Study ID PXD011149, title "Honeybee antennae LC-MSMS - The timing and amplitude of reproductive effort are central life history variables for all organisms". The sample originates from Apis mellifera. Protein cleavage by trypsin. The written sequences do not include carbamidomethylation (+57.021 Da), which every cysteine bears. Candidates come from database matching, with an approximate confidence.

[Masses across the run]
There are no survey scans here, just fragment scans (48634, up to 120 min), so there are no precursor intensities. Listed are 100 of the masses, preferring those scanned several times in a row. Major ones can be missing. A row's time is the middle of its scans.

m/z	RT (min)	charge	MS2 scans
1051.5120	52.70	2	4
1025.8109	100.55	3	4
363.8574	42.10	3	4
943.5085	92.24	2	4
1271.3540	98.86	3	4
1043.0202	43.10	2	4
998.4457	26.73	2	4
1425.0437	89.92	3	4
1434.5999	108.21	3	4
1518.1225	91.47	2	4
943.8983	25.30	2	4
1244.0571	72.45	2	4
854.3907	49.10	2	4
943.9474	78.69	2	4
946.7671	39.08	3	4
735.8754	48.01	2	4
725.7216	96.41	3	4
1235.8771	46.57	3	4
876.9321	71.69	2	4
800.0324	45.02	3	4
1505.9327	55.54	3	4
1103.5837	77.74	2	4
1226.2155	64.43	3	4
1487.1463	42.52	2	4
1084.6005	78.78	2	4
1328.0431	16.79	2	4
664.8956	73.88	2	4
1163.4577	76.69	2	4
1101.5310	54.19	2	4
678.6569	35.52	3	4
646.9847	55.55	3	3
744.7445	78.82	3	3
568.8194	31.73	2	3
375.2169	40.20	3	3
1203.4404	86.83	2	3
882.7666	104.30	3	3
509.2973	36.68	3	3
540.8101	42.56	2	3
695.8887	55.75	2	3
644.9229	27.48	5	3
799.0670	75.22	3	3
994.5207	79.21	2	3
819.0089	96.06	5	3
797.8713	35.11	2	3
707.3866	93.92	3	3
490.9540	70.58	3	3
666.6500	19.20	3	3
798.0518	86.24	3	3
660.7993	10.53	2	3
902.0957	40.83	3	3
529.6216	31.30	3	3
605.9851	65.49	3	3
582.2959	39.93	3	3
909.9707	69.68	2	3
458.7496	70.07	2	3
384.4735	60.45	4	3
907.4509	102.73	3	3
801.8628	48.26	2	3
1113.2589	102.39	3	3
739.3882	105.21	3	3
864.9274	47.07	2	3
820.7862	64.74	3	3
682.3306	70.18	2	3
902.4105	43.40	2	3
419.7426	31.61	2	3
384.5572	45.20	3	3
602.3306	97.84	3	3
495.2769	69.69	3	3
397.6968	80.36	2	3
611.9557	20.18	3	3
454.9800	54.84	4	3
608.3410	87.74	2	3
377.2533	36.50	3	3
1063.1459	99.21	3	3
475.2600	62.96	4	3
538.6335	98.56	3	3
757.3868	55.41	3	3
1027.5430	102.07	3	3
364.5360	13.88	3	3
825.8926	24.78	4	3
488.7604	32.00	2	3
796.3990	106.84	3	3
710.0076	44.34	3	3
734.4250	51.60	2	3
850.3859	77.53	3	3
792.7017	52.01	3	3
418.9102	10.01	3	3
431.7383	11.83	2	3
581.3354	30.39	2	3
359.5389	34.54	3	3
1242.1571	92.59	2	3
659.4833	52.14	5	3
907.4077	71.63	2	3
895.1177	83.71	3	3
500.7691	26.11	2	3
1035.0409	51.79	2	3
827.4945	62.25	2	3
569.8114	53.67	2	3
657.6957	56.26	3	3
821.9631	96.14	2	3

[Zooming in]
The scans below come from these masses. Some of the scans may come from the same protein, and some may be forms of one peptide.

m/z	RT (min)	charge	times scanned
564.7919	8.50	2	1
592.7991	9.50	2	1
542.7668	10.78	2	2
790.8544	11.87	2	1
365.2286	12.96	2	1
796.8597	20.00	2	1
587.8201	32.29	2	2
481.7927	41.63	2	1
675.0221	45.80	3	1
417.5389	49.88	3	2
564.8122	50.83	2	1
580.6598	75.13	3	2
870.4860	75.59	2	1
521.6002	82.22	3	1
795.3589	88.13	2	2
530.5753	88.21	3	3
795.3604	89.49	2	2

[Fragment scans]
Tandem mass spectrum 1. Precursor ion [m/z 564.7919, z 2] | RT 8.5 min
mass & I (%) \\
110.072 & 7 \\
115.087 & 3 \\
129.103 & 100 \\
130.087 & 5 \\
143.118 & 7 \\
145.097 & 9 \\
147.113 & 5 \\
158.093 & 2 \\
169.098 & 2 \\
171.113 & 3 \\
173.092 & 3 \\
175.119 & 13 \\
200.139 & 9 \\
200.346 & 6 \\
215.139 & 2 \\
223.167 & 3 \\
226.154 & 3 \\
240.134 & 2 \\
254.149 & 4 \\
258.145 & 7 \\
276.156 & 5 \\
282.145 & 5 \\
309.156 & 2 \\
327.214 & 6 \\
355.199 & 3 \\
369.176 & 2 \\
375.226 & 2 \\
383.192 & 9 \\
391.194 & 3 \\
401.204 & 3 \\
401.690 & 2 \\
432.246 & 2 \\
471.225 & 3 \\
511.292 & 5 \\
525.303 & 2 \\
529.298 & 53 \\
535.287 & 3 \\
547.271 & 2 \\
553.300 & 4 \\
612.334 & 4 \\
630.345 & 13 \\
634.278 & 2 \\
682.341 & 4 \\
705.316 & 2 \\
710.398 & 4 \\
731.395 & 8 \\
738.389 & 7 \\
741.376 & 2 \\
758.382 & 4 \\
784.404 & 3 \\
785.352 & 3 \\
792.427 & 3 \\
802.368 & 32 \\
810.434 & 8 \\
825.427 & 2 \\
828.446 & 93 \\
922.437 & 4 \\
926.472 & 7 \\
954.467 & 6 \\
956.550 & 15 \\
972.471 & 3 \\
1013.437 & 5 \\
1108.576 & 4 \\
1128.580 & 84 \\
Match: GLRPANESER 0.90
Source protein: Probable serine hydrolase isoform X3 (LOC409335, A0A7M7L671)
Matched peaks: a2 (143.12), y1-NH3 (158.09), b2 (171.11), y1 (175.12), b3 (327.21), y3 (391.19), y7++ (401.69), y8-NH3++ (471.23), y5 (634.28), y6 (705.32), a7 (710.40), b7 (738.39), y7 (802.37), b8 (825.43), a9 (926.47), b9 (954.47), prec (1128.58)
Likely interfering peptide: TAKPTTPGVEK (2+, m/z 564.82): y1 (147.11), b2 (173.09), y2 (276.16), y3 (375.23), y4 (432.25), y5 (529.30), y6 (630.35), y7 (731.40), y8 (828.45)

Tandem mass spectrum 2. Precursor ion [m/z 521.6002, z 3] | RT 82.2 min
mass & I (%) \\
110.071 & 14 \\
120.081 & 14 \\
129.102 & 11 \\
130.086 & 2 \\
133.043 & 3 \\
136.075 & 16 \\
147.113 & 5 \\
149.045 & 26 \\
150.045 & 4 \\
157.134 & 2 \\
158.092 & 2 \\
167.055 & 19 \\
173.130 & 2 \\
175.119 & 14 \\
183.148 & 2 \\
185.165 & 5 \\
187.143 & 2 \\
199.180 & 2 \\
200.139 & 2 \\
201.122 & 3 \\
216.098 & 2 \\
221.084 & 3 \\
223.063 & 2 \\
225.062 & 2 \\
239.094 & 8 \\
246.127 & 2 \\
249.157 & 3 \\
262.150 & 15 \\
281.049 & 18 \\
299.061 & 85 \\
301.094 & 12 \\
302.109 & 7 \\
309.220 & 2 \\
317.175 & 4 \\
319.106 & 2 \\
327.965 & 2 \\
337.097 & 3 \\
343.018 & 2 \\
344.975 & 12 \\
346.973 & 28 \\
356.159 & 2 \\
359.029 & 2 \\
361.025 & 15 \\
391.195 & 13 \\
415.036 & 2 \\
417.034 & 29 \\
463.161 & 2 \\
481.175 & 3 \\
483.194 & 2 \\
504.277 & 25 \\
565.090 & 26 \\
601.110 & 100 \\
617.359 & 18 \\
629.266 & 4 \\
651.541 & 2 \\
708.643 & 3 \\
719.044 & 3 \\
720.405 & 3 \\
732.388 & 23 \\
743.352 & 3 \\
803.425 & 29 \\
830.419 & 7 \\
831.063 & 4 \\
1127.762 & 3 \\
Match: ASCINTLADLLESR 0.99
Source protein: Delta-1-pyrroline-5-carboxylate synthase (LOC412948, A0A7M7MWA8)
Matched peaks: immonium C(cam) (133.04), y1-NH3 (158.09), y1 (175.12), y2 (262.15), b3-H2O (301.09), b3 (319.11), y3 (391.20), y4 (504.28), y5 (617.36), b6-H2O (629.27), y6 (732.39), y7 (803.43)

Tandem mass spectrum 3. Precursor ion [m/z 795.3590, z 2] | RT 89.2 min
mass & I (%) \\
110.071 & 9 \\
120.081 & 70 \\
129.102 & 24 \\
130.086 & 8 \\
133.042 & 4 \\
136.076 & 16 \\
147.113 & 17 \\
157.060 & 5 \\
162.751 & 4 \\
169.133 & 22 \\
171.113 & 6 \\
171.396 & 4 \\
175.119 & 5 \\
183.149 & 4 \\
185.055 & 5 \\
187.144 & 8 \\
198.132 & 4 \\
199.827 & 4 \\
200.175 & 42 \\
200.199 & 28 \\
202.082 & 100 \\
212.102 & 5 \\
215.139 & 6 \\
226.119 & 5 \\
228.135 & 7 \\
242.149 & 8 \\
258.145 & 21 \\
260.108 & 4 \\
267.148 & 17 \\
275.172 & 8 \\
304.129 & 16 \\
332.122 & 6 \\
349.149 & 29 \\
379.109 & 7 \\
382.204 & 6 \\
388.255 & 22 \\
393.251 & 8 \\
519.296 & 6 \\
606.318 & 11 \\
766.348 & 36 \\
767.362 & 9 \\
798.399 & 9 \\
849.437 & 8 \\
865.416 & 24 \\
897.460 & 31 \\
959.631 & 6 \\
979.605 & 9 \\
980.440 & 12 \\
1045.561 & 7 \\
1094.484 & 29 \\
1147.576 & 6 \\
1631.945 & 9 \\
Match: SNFFNDVCSMLQK 0.99
Source protein: Delta-1-pyrroline-5-carboxylate synthase (LOC412948, A0A7M7MWA8)
Matched peaks: immonium F (120.08), y1-H2O (129.10), y1-NH3 (130.09), immonium C(cam) (133.04), y1 (147.11), b2-NH3 (185.06), b2 (202.08), internal LQ (242.15), y2-NH3 (258.15), internal VC (260.11), y2 (275.17), b3-NH3 (332.12), b3 (349.15), internal CSM (379.11), y3 (388.26), y4 (519.30), y5 (606.32), y6 (766.35), y7 (865.42), y8 (980.44), y9 (1094.48)

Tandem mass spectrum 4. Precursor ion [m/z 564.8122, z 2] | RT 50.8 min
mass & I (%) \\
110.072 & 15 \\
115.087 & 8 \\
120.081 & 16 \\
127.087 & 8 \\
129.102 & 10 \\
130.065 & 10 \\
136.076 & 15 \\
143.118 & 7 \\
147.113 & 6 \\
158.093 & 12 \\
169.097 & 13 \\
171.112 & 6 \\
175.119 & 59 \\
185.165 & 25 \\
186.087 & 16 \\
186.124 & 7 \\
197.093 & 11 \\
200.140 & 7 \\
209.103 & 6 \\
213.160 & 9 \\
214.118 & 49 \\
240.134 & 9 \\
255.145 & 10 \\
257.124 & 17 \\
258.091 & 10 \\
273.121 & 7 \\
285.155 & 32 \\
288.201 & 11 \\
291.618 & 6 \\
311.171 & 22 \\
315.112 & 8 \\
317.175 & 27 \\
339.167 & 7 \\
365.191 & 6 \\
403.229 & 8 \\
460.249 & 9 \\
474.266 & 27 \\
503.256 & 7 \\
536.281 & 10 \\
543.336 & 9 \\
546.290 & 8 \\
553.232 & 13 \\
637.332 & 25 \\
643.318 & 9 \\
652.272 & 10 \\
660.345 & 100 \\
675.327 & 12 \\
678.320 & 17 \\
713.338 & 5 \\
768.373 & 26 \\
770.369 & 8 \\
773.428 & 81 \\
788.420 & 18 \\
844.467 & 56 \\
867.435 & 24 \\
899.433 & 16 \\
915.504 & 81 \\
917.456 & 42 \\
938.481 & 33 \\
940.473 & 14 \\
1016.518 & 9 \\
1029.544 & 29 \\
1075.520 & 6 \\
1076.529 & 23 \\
Match: VNAALWALDR 0.99
Source protein: Delta-1-pyrroline-5-carboxylate synthase (LOC412948, A0A7M7MWA8)
Matched peaks: y1-NH3 (158.09), y1 (175.12), internal NA (186.09), a2 (186.12), b2-NH3 (197.09), b2 (214.12), internal NAA (257.12), y2-NH3 (273.12), b3 (285.16), b4-NH3 (339.17), y3 (403.23), y4 (474.27), y5-NH3 (643.32), y5 (660.35), y6 (773.43), y7 (844.47), y8 (915.50), y9 (1029.54)
Likely interfering peptide: LGPCWHAVMTTYPR (3+, m/z 563.61): b2 (171.11), y4 (536.28), y5 (637.33), y6 (768.37), y7 (867.44)

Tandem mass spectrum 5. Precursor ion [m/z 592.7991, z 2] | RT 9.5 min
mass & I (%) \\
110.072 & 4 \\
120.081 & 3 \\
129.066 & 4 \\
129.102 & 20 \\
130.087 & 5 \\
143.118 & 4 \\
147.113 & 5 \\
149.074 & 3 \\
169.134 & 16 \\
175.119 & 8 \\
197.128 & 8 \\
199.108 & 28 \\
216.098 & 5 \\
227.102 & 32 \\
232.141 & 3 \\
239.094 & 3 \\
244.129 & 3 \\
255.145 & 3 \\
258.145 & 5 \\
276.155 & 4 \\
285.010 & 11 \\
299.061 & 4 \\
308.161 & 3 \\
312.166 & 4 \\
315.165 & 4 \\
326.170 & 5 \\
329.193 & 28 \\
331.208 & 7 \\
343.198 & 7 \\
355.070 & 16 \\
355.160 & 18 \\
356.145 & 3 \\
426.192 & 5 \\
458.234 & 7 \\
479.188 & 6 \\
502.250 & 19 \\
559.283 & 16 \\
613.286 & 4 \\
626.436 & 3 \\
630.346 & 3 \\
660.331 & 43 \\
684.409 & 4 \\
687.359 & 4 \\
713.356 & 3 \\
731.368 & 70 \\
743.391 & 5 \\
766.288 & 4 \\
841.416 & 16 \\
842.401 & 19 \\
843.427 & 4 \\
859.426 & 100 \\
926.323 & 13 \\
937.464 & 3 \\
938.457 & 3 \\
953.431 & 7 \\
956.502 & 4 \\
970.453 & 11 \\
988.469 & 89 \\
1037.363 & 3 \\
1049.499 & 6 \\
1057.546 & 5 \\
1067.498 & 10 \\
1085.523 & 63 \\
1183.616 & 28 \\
Match: VPEQATTEGPR 0.99
Source protein: Delta-1-pyrroline-5-carboxylate synthase (LOC412948, A0A7M7MWA8)
Matched peaks: a2 (169.13), y1 (175.12), b2 (197.13), internal PE-CO (199.11), internal PE (227.10), y2-NH3 (255.15), b3-H2O (308.16), y3-NH3 (312.17), b3 (326.17), y3 (329.19), internal PEQ (355.16), y4 (458.23), y5 (559.28), y6 (660.33), y7-H2O (713.36), y7 (731.37), y8-H2O (841.42), y8-NH3 (842.40), y8 (859.43), y9-H2O (970.45), y9 (988.47), y10 (1085.52)

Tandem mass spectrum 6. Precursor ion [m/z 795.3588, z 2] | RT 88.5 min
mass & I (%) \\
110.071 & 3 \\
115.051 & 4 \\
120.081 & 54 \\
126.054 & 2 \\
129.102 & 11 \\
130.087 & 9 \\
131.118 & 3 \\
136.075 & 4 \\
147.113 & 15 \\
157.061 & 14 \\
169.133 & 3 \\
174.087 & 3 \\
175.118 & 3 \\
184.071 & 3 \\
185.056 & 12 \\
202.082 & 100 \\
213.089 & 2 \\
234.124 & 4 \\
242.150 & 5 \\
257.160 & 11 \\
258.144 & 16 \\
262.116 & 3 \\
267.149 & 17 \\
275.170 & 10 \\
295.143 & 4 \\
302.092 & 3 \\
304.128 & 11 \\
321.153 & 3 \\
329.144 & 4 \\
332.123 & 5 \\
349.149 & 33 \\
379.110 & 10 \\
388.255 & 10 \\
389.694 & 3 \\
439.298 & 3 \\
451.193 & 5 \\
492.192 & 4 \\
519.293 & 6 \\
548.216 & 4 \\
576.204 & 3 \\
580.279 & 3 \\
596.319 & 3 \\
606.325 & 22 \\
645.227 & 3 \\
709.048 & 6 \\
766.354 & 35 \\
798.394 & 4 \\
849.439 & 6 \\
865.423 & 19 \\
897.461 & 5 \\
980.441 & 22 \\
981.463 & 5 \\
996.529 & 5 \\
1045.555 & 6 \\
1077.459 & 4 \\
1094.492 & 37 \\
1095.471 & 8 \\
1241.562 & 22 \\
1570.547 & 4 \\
Same precursor as scan 3. Shared peaks include that scan's y2, y3, y4, y5, y6, y7, y8 and y9.
Match: SNFFNDVCSMLQK 0.99
Source protein: Delta-1-pyrroline-5-carboxylate synthase (LOC412948, A0A7M7MWA8)
Matched peaks: immonium F (120.08), y1-H2O (129.10), y1-NH3 (130.09), y1 (147.11), a2 (174.09), b2-H2O (184.07), b2-NH3 (185.06), b2 (202.08), internal NF-CO (234.12), internal LQ (242.15), y2-H2O (257.16), y2-NH3 (258.14), internal NF (262.12), internal FF-CO (267.15), y2 (275.17), internal FF (295.14), a3 (321.15), internal NDV (329.14), b3-NH3 (332.12), b3 (349.15), internal CSM (379.11), y3 (388.26), internal CSML (492.19), y4 (519.29), y5 (606.33), y6 (766.35), y7 (865.42), y8 (980.44), y9-NH3 (1077.46), y9 (1094.49), y10 (1241.56)

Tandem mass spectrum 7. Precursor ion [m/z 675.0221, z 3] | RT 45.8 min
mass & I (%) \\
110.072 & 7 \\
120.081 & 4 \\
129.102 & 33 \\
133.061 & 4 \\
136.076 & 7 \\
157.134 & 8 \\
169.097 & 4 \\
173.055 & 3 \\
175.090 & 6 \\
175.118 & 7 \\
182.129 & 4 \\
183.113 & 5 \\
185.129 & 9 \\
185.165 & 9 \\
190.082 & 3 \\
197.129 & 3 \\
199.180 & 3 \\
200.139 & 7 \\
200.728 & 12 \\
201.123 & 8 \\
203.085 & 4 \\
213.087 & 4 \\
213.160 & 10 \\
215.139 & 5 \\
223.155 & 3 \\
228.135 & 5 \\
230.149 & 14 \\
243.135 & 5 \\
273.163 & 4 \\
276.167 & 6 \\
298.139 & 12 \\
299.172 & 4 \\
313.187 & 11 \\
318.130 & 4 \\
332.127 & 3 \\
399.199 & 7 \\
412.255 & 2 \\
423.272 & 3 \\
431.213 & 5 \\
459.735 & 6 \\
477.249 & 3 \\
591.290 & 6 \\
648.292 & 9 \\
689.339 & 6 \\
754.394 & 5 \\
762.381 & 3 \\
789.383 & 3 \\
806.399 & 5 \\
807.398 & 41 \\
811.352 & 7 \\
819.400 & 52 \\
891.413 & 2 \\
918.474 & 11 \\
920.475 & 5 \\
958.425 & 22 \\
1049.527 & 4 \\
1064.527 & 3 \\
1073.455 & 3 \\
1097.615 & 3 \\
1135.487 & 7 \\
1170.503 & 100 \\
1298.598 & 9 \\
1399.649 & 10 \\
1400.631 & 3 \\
Match: LAQVLVTKPDFYNEETR 0.99
Source protein: Delta-1-pyrroline-5-carboxylate synthase (LOC412948, A0A7M7MWA8)
Matched peaks: immonium F (120.08), immonium Y (136.08), a2 (157.13), y1 (175.12), b2 (185.13), y2 (276.17), internal AQV (299.17), b3 (313.19), b4 (412.26), y5 (648.29), y13++ (806.40), y6 (811.35), y7 (958.43), y8 (1073.46), y9 (1170.50), y10 (1298.60), y11 (1399.65)

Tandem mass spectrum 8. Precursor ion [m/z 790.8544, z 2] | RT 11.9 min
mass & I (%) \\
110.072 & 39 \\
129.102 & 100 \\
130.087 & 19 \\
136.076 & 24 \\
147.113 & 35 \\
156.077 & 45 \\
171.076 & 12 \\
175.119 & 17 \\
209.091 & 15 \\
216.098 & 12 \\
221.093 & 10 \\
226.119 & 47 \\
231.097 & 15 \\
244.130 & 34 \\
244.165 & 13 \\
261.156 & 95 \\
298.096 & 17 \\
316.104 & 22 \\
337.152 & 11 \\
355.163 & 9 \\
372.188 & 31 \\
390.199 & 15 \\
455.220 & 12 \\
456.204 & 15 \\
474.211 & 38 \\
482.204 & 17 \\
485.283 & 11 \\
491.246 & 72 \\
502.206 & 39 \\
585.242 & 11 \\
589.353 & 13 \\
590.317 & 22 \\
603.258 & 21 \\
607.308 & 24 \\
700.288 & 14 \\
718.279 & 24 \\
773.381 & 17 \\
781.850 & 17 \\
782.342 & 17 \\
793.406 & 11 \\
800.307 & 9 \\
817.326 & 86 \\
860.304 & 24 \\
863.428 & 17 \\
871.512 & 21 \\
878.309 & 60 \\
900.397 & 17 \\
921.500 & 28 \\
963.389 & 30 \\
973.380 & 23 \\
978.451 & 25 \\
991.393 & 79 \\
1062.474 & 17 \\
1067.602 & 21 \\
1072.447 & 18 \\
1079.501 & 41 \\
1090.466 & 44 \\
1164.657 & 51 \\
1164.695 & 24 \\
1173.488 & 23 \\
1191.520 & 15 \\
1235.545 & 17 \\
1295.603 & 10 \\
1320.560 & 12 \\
Match: YGSGHTDCIVTENK 0.99
Source protein: Delta-1-pyrroline-5-carboxylate synthase (LOC412948, A0A7M7MWA8)
Matched peaks: immonium H (110.07), y1-H2O (129.10), y1-NH3 (130.09), immonium Y (136.08), y1 (147.11), b2 (221.09), internal TE (231.10), y2-NH3 (244.13), y2 (261.16), y3-H2O (372.19), y3 (390.20), a5 (474.21), y4 (491.25), b5 (502.21), b6-H2O (585.24), y5 (590.32), b6 (603.26), b7 (718.28), prec-H2O++ (781.85), prec-NH3++ (782.34), b8-H2O (860.30), y7 (863.43), b8 (878.31), b9-H2O (973.38), y8 (978.45), b9 (991.39), y9-NH3 (1062.47), b10-H2O (1072.45), y9 (1079.50), b10 (1090.47), b11-H2O (1173.49), b11 (1191.52), b12 (1320.56)

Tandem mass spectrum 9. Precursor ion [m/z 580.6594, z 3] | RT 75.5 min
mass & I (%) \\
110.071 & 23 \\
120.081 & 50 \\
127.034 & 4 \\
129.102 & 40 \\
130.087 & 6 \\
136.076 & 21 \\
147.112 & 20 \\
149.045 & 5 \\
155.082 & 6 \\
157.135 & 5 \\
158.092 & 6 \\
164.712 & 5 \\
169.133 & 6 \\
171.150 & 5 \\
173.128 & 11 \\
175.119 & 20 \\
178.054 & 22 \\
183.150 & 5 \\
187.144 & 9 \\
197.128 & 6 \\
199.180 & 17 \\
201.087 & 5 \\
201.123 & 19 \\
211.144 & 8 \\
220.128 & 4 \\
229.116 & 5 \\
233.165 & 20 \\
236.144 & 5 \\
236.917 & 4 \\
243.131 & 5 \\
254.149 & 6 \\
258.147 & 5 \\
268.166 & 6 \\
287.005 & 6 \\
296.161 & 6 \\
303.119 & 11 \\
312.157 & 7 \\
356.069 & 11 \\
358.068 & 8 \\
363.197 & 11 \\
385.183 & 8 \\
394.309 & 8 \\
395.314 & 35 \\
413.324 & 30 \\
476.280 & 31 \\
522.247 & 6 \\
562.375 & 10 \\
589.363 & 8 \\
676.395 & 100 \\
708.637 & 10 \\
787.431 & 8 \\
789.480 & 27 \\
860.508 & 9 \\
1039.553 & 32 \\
Match: EALGPVGAANAISLISTR 0.90
Source protein: Delta-1-pyrroline-5-carboxylate synthase (LOC412948, A0A7M7MWA8)
Matched peaks: y1-NH3 (158.09), y1 (175.12), b2 (201.09), internal GPV (254.15), internal LGP (268.17), b3-H2O (296.16), y3 (363.20), y4 (476.28), y5 (589.36), y6 (676.40), y7 (789.48), y8 (860.51)

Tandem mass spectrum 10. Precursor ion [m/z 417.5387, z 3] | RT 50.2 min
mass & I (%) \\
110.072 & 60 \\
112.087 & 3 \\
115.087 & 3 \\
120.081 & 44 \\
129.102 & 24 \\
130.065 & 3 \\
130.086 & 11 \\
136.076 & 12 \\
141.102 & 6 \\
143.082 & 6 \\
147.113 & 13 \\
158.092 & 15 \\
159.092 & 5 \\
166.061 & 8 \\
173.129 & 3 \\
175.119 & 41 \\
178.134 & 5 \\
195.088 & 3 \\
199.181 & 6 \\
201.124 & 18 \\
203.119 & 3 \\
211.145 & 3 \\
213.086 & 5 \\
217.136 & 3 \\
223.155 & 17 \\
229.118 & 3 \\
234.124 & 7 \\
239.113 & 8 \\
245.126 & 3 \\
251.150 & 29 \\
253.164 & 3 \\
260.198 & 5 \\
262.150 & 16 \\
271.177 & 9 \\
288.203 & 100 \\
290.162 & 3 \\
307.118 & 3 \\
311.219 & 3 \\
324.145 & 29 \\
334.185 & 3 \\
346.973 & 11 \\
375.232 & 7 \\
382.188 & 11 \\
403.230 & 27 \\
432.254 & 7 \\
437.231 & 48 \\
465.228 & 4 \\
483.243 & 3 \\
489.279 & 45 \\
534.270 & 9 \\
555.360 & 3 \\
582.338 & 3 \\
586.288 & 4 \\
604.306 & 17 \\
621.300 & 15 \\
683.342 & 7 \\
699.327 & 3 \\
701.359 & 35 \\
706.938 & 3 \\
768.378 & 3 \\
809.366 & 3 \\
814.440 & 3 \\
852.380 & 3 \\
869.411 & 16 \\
Match: MLHTFSMDLR 0.99
Source protein: Delta-1-pyrroline-5-carboxylate synthase (LOC412948, A0A7M7MWA8)
Matched peaks: immonium H (110.07), immonium R-NH3 (112.09), immonium F (120.08), y1-NH3 (158.09), y1 (175.12), internal DL-CO (201.12), a2 (217.14), internal LH-CO (223.16), internal DL (229.12), internal HT (239.11), internal LH (251.15), y2-NH3 (271.18), y2 (288.20), b3 (382.19), y3 (403.23), b4-H2O (465.23), b4 (483.24), y4 (534.27), y5 (621.30), b6-H2O (699.33), y6 (768.38), y7-NH3 (852.38), y7 (869.41)

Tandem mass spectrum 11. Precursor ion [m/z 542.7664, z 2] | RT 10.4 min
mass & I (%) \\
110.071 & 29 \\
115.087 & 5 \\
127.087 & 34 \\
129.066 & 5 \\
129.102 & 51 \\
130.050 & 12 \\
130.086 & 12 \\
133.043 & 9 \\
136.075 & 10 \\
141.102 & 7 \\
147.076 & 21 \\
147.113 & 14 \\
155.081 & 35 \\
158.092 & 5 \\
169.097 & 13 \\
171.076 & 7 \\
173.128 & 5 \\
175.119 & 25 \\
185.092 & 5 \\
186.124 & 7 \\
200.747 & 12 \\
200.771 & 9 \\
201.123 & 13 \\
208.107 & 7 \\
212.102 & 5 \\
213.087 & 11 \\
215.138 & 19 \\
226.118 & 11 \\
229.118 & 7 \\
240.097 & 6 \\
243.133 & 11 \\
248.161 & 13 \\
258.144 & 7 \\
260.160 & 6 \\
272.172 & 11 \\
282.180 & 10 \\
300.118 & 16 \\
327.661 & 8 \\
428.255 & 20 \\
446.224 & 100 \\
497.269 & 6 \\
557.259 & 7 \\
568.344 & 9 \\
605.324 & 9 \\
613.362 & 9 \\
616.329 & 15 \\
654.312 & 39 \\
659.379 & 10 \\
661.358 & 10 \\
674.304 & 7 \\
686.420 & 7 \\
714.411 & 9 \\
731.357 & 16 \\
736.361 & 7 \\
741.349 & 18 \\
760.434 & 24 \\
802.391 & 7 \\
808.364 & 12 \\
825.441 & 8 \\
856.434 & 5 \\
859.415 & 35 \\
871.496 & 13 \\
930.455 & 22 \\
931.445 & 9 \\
Match: ETLSPGGHMR 0.65
Source protein: Delta-1-pyrroline-5-carboxylate synthase (LOC412948, A0A7M7MWA8), if the peptide is right
Matched peaks: immonium H (110.07), y1-NH3 (158.09), y1 (175.12), b2-H2O (213.09), y6++ (327.66), y5 (557.26), y6 (654.31), y7 (741.35)

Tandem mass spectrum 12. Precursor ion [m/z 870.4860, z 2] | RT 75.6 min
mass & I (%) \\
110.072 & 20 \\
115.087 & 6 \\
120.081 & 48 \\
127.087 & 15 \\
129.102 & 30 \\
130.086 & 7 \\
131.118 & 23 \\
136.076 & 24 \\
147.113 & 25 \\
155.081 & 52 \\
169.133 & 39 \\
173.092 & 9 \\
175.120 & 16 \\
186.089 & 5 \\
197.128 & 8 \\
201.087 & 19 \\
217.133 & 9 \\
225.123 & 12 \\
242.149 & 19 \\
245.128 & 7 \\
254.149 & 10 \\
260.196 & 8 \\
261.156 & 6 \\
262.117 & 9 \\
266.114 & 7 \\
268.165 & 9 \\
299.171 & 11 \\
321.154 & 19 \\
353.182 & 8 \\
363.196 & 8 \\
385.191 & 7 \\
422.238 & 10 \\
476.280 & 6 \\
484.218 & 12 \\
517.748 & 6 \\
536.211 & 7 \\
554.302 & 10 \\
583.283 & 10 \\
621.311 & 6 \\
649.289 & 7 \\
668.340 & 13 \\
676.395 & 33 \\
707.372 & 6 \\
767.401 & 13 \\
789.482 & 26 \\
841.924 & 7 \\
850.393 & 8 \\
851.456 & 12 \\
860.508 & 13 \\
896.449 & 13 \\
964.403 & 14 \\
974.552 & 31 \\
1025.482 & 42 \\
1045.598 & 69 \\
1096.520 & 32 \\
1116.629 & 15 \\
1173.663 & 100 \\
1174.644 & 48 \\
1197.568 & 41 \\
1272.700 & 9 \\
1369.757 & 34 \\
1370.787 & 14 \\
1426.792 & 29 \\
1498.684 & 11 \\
Same neutral mass as scan 9, at another charge and at about the same time. Recurring here: scan 9's b2, y1, y3, y4, y6, y7 and y8.
Match: EALGPVGAANAISLISTR 0.99
Source protein: Delta-1-pyrroline-5-carboxylate synthase (LOC412948, A0A7M7MWA8)
Matched peaks: a2 (173.09), y1 (175.12), b2 (201.09), internal GPV (254.15), internal LGP (268.17), b4-H2O (353.18), y3 (363.20), y4 (476.28), y6 (676.40), y7 (789.48), y8 (860.51), y9 (974.55), y10 (1045.60), y11 (1116.63), y12 (1173.66), y13 (1272.70), y14 (1369.76), y15 (1426.79)
Likely interfering peptide: LQGPFTAEEVNYMLK (2+, m/z 870.44): y1 (147.11), b2 (242.15), y2 (260.20), b3 (299.17), y5 (668.34), y7 (896.45), y10 (1197.57)

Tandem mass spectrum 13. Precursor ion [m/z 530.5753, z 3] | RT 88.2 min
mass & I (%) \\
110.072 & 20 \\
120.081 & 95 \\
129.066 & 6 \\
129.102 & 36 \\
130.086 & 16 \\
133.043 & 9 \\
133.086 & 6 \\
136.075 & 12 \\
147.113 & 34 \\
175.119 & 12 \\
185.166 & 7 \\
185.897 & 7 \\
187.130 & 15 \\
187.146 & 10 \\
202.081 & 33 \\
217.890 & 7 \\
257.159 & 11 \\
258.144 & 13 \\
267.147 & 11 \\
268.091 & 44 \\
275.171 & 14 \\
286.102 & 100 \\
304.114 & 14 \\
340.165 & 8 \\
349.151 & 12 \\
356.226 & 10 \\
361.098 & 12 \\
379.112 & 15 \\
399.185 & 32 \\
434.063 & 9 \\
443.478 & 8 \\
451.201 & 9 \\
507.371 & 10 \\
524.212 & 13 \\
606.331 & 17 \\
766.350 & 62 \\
Same neutral mass as scan 3, in a different charge state. The peaks in common include scan 3's b2, b3, y1, y2, y5 and y6.
Match: SNFFNDVCSMLQK 0.99
Source protein: Delta-1-pyrroline-5-carboxylate synthase (LOC412948, A0A7M7MWA8)
Matched peaks: immonium F (120.08), y1-H2O (129.10), y1-NH3 (130.09), immonium C(cam) (133.04), y1 (147.11), b2 (202.08), y2-H2O (257.16), y2-NH3 (258.14), y2 (275.17), b3 (349.15), internal CSM-H2O (361.10), internal CSM (379.11), internal FFND (524.21), y5 (606.33), y6 (766.35)

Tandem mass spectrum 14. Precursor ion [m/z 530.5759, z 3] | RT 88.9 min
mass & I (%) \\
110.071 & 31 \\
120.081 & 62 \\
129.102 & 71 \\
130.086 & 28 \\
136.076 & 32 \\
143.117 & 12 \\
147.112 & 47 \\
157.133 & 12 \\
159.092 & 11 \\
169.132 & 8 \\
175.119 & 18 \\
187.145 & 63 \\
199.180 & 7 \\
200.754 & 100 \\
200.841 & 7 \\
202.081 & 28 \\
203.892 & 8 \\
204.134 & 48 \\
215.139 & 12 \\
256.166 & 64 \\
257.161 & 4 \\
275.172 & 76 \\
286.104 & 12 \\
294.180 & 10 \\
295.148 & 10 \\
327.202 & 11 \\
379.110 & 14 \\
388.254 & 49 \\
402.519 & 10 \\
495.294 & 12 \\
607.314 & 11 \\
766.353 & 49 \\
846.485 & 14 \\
The same precursor as scan 13. The peaks in common include that scan's b2, y1, y2 and y6.
Match: SNFFNDVCSMLQK 0.90
Source protein: Delta-1-pyrroline-5-carboxylate synthase (LOC412948, A0A7M7MWA8)
Matched peaks: immonium F (120.08), y1-H2O (129.10), y1-NH3 (130.09), y1 (147.11), b2 (202.08), y2-H2O (257.16), y2 (275.17), internal CSM (379.11), y3 (388.25), y6 (766.35)

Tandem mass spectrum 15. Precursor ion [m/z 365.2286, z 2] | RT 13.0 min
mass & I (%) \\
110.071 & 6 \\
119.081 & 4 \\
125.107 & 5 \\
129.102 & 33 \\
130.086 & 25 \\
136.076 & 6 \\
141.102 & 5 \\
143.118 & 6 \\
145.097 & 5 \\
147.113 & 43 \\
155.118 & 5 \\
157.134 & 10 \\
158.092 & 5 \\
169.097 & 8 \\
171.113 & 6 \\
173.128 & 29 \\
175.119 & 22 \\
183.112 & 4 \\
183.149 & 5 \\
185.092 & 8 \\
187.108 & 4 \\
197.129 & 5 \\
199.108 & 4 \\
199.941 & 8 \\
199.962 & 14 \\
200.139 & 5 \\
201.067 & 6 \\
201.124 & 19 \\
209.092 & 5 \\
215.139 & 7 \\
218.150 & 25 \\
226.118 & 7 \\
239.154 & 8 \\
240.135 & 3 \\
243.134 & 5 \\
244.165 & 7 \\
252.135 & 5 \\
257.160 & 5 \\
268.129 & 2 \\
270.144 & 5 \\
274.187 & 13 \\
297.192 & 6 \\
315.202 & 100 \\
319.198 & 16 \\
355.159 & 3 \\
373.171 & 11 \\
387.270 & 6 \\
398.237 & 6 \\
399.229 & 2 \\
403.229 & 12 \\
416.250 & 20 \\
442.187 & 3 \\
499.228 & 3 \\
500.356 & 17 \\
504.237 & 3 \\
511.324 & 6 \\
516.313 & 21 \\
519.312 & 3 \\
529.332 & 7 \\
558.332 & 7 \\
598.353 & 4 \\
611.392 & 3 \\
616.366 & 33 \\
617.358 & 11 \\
Match: LSLTPAK 0.99
Source protein: Delta-1-pyrroline-5-carboxylate synthase (LOC412948, A0A7M7MWA8)
Matched peaks: y1-H2O (129.10), y1-NH3 (130.09), internal PA-CO (141.10), y1 (147.11), internal PA (169.10), internal TP-CO (171.11), a2 (173.13), b2-H2O (183.11), internal LT-H2O (197.13), internal TP (199.11), y2-H2O (200.14), b2 (201.12), internal LT (215.14), y2 (218.15), internal TPA-H2O (252.14), internal TPA (270.14), y3-H2O (297.19), y3 (315.20), y4-H2O (398.24), y4 (416.25), y5-H2O (511.32), y5 (529.33), y6-H2O (598.35), y6 (616.37)

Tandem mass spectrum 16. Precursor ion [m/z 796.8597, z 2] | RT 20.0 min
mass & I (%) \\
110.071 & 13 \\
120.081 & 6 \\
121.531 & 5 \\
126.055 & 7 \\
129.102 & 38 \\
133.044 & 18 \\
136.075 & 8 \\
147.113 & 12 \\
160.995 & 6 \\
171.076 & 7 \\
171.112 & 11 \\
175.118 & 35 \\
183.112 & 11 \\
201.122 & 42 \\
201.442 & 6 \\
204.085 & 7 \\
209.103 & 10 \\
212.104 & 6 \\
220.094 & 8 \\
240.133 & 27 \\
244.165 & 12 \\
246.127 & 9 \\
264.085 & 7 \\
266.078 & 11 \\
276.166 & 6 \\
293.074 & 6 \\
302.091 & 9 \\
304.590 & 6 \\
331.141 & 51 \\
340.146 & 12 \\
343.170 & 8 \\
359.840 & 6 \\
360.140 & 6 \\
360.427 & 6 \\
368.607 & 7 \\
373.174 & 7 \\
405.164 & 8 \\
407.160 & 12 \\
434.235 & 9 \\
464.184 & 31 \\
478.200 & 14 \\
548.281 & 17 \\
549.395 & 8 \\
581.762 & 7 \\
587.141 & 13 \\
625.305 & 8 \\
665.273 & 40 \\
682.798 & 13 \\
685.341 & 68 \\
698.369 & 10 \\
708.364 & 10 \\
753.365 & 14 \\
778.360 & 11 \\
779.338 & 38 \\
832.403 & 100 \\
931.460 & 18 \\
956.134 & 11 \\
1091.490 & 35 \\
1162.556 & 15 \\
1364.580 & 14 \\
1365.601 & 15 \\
Match: EVDSACVFHNASTR 0.99
Source protein: Delta-1-pyrroline-5-carboxylate synthase (LOC412948, A0A7M7MWA8)
Matched peaks: immonium H (110.07), immonium F (120.08), immonium C(cam) (133.04), y1 (175.12), a2 (201.12), y2 (276.17), internal ACV (331.14), y4 (434.24), y5 (548.28), y12++ (682.80), y6 (685.34), y7 (832.40), y8 (931.46), y9 (1091.49), y10 (1162.56), y12 (1364.58)

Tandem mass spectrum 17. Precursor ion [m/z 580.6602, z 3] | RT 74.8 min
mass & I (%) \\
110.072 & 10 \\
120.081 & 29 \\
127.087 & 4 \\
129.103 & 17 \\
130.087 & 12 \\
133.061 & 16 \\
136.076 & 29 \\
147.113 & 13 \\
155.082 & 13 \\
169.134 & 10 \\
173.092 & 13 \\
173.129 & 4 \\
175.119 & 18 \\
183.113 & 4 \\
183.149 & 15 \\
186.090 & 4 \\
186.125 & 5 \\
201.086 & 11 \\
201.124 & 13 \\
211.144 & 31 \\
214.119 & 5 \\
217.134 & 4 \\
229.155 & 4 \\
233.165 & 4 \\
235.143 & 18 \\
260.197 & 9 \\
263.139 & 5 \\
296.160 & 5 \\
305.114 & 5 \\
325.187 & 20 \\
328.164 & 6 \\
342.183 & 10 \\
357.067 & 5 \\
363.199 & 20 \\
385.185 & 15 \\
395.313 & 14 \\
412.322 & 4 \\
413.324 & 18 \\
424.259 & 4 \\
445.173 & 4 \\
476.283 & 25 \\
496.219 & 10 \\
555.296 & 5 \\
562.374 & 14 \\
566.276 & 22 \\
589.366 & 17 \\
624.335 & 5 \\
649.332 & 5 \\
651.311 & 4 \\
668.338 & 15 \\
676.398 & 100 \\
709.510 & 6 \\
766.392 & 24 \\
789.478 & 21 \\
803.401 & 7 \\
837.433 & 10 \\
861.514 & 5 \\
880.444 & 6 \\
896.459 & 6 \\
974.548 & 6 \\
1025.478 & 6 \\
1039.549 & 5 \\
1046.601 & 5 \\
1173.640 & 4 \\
Same neutral mass as scan 12, at another charge. Recurring here: scan 12's b2, y1, y3, y4, y6 and y7.
Match: EALGPVGAANAISLISTR 0.99
Source protein: Delta-1-pyrroline-5-carboxylate synthase (LOC412948, A0A7M7MWA8)
Matched peaks: a2 (173.09), y1 (175.12), b2 (201.09), b3-H2O (296.16), internal PVGA (325.19), internal AANA (328.16), y3 (363.20), y4 (476.28), y5 (589.37), b7 (624.34), y6 (676.40), y7 (789.48), b10 (880.44)

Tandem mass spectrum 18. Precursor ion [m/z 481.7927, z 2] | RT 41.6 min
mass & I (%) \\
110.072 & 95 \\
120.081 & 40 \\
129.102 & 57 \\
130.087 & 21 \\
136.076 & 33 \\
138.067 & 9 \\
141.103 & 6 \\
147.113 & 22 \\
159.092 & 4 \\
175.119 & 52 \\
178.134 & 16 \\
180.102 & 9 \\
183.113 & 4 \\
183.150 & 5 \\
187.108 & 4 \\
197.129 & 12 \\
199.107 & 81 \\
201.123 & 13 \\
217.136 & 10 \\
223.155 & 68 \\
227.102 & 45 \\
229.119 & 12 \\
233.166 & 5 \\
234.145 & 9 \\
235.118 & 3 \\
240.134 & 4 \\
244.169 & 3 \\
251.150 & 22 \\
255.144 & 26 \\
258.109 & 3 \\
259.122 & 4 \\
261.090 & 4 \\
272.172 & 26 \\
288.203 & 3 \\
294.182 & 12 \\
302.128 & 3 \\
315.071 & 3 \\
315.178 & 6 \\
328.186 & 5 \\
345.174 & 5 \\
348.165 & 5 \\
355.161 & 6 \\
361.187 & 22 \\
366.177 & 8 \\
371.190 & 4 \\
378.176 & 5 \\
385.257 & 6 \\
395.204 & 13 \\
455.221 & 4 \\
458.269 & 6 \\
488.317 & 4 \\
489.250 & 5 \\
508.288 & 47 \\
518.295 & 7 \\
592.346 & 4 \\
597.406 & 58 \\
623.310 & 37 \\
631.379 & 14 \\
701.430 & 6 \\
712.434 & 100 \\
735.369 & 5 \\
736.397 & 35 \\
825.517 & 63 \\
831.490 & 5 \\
Match: HIDLVIPR 0.99
Source protein: Delta-1-pyrroline-5-carboxylate synthase (LOC412948, A0A7M7MWA8)
Matched peaks: immonium H (110.07), y1 (175.12), internal ID-CO (201.12), a2 (223.16), internal ID (229.12), b4++ (240.13), b2 (251.15), y2-NH3 (255.14), y2 (272.17), internal DLV (328.19), b3-H2O (348.17), b3 (366.18), y3 (385.26), y5 (597.41), y6 (712.43), y7 (825.52)

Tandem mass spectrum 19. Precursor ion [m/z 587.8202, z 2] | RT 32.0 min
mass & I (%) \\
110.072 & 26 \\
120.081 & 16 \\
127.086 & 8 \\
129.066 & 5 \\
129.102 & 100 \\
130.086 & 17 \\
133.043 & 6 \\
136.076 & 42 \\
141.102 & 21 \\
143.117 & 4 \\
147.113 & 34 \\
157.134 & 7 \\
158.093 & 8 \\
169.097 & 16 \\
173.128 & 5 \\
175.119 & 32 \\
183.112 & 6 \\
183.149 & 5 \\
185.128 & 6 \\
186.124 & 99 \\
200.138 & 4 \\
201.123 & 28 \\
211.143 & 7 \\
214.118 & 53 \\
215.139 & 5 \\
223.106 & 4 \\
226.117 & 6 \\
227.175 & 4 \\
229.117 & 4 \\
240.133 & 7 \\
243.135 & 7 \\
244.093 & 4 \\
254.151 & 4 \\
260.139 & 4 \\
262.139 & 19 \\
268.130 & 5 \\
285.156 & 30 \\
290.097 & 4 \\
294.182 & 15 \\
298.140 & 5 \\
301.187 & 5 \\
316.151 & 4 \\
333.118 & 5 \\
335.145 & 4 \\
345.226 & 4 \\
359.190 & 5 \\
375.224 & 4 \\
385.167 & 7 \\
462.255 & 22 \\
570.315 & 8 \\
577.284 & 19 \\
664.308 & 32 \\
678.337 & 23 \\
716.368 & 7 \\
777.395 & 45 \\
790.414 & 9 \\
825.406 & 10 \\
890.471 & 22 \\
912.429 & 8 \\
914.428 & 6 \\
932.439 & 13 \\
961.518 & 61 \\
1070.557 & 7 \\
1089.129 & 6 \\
Match: NVAILSDSIDK 0.99
Source protein: Probable serine hydrolase isoform X3 (LOC409335, A0A7M7L671)
Matched peaks: y1-H2O (129.10), y1-NH3 (130.09), y1 (147.11), internal AI-CO (157.13), internal LS-CO (173.13), internal LS-H2O (183.11), internal AI (185.13), a2 (186.12), internal LS (201.12), b2 (214.12), internal IL (227.18), internal ID (229.12), y2 (262.14), b3-NH3 (268.13), b3 (285.16), internal SDS (290.10), internal LSD-H2O (298.14), internal LSD (316.15), y3 (375.22), y4 (462.26), y5 (577.28), y6 (664.31), y7 (777.40), y8 (890.47), y9 (961.52)

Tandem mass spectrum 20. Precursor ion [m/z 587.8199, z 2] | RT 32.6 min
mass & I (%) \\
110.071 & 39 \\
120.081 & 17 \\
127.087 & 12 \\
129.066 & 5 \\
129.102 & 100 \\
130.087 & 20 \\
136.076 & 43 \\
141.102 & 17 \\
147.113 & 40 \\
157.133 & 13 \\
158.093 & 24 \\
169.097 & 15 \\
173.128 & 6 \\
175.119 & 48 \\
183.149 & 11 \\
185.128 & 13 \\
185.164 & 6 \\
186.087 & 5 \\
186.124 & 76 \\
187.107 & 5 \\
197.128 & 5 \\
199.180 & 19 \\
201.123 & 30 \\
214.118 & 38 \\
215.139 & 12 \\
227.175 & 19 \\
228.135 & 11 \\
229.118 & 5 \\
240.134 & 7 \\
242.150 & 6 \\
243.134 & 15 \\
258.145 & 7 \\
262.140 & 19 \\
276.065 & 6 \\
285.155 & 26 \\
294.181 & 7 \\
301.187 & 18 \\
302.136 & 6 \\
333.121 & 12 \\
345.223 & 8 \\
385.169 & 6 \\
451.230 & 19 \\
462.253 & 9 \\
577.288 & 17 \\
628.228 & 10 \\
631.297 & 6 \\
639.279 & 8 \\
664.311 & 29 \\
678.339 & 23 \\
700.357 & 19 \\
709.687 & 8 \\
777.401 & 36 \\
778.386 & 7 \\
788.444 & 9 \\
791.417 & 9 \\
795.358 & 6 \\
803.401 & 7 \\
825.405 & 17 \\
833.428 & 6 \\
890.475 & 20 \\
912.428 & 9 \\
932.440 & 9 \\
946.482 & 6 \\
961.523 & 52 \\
Same precursor as scan 19. The peaks in common include that scan's y1, y2, y4, y5, y6, y7, y8 and y9.
Match: NVAILSDSIDK 0.99
Source protein: Probable serine hydrolase isoform X3 (LOC409335, A0A7M7L671)
Matched peaks: y1-H2O (129.10), y1-NH3 (130.09), y1 (147.11), a2 (186.12), b2 (214.12), y2 (262.14), b3 (285.16), y4 (462.25), y5 (577.29), y6 (664.31), y7 (777.40), y8 (890.48), y9 (961.52)

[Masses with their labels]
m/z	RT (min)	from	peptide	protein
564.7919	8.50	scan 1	GLRPANESER	Probable serine hydrolase isoform X3 (A0A7M7L671)
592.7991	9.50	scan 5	VPEQATTEGPR	Delta-1-pyrroline-5-carboxylate synthase (A0A7M7MWA8)
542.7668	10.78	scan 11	ETLSPGGHMR (uncertain)	Delta-1-pyrroline-5-carboxylate synthase (A0A7M7MWA8), if the peptide is right
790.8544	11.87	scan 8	YGSGHTDCIVTENK	Delta-1-pyrroline-5-carboxylate synthase (A0A7M7MWA8)
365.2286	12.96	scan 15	LSLTPAK	Delta-1-pyrroline-5-carboxylate synthase (A0A7M7MWA8)
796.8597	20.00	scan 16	EVDSACVFHNASTR	Delta-1-pyrroline-5-carboxylate synthase (A0A7M7MWA8)
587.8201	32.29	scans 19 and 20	NVAILSDSIDK	Probable serine hydrolase isoform X3 (A0A7M7L671)
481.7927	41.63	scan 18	HIDLVIPR	Delta-1-pyrroline-5-carboxylate synthase (A0A7M7MWA8)
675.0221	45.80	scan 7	LAQVLVTKPDFYNEETR	Delta-1-pyrroline-5-carboxylate synthase (A0A7M7MWA8)
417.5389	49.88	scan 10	MLHTFSMDLR	Delta-1-pyrroline-5-carboxylate synthase (A0A7M7MWA8)
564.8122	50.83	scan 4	VNAALWALDR	Delta-1-pyrroline-5-carboxylate synthase (A0A7M7MWA8)
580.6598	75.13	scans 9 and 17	EALGPVGAANAISLISTR	Delta-1-pyrroline-5-carboxylate synthase (A0A7M7MWA8)
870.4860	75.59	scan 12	EALGPVGAANAISLISTR	Delta-1-pyrroline-5-carboxylate synthase (A0A7M7MWA8)
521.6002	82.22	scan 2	ASCINTLADLLESR	Delta-1-pyrroline-5-carboxylate synthase (A0A7M7MWA8)
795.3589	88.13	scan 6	SNFFNDVCSMLQK	Delta-1-pyrroline-5-carboxylate synthase (A0A7M7MWA8)
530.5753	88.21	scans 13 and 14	SNFFNDVCSMLQK	Delta-1-pyrroline-5-carboxylate synthase (A0A7M7MWA8)
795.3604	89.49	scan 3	SNFFNDVCSMLQK	Delta-1-pyrroline-5-carboxylate synthase (A0A7M7MWA8)

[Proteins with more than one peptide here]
- Scans 1, 19 and 20: 2 peptides of Probable serine hydrolase isoform X3 (LOC409335, A0A7M7L671). These scans cover residues 225-235 and 279-288 of its 381 residues.
- Scans 2, 3, 4, 5, 6, 7, 8, 9, 10, 12, 13, 14, 15, 16, 17 and 18: 11 peptides of Delta-1-pyrroline-5-carboxylate synthase (LOC412948, A0A7M7MWA8). These scans cover residues 29-39, 166-182, 268-277, 297-306, 367-380, 408-414, 504-521, 533-540, 609-621, 673-686 and 695-708 of its 774 residues. Scan 11 may belong here too.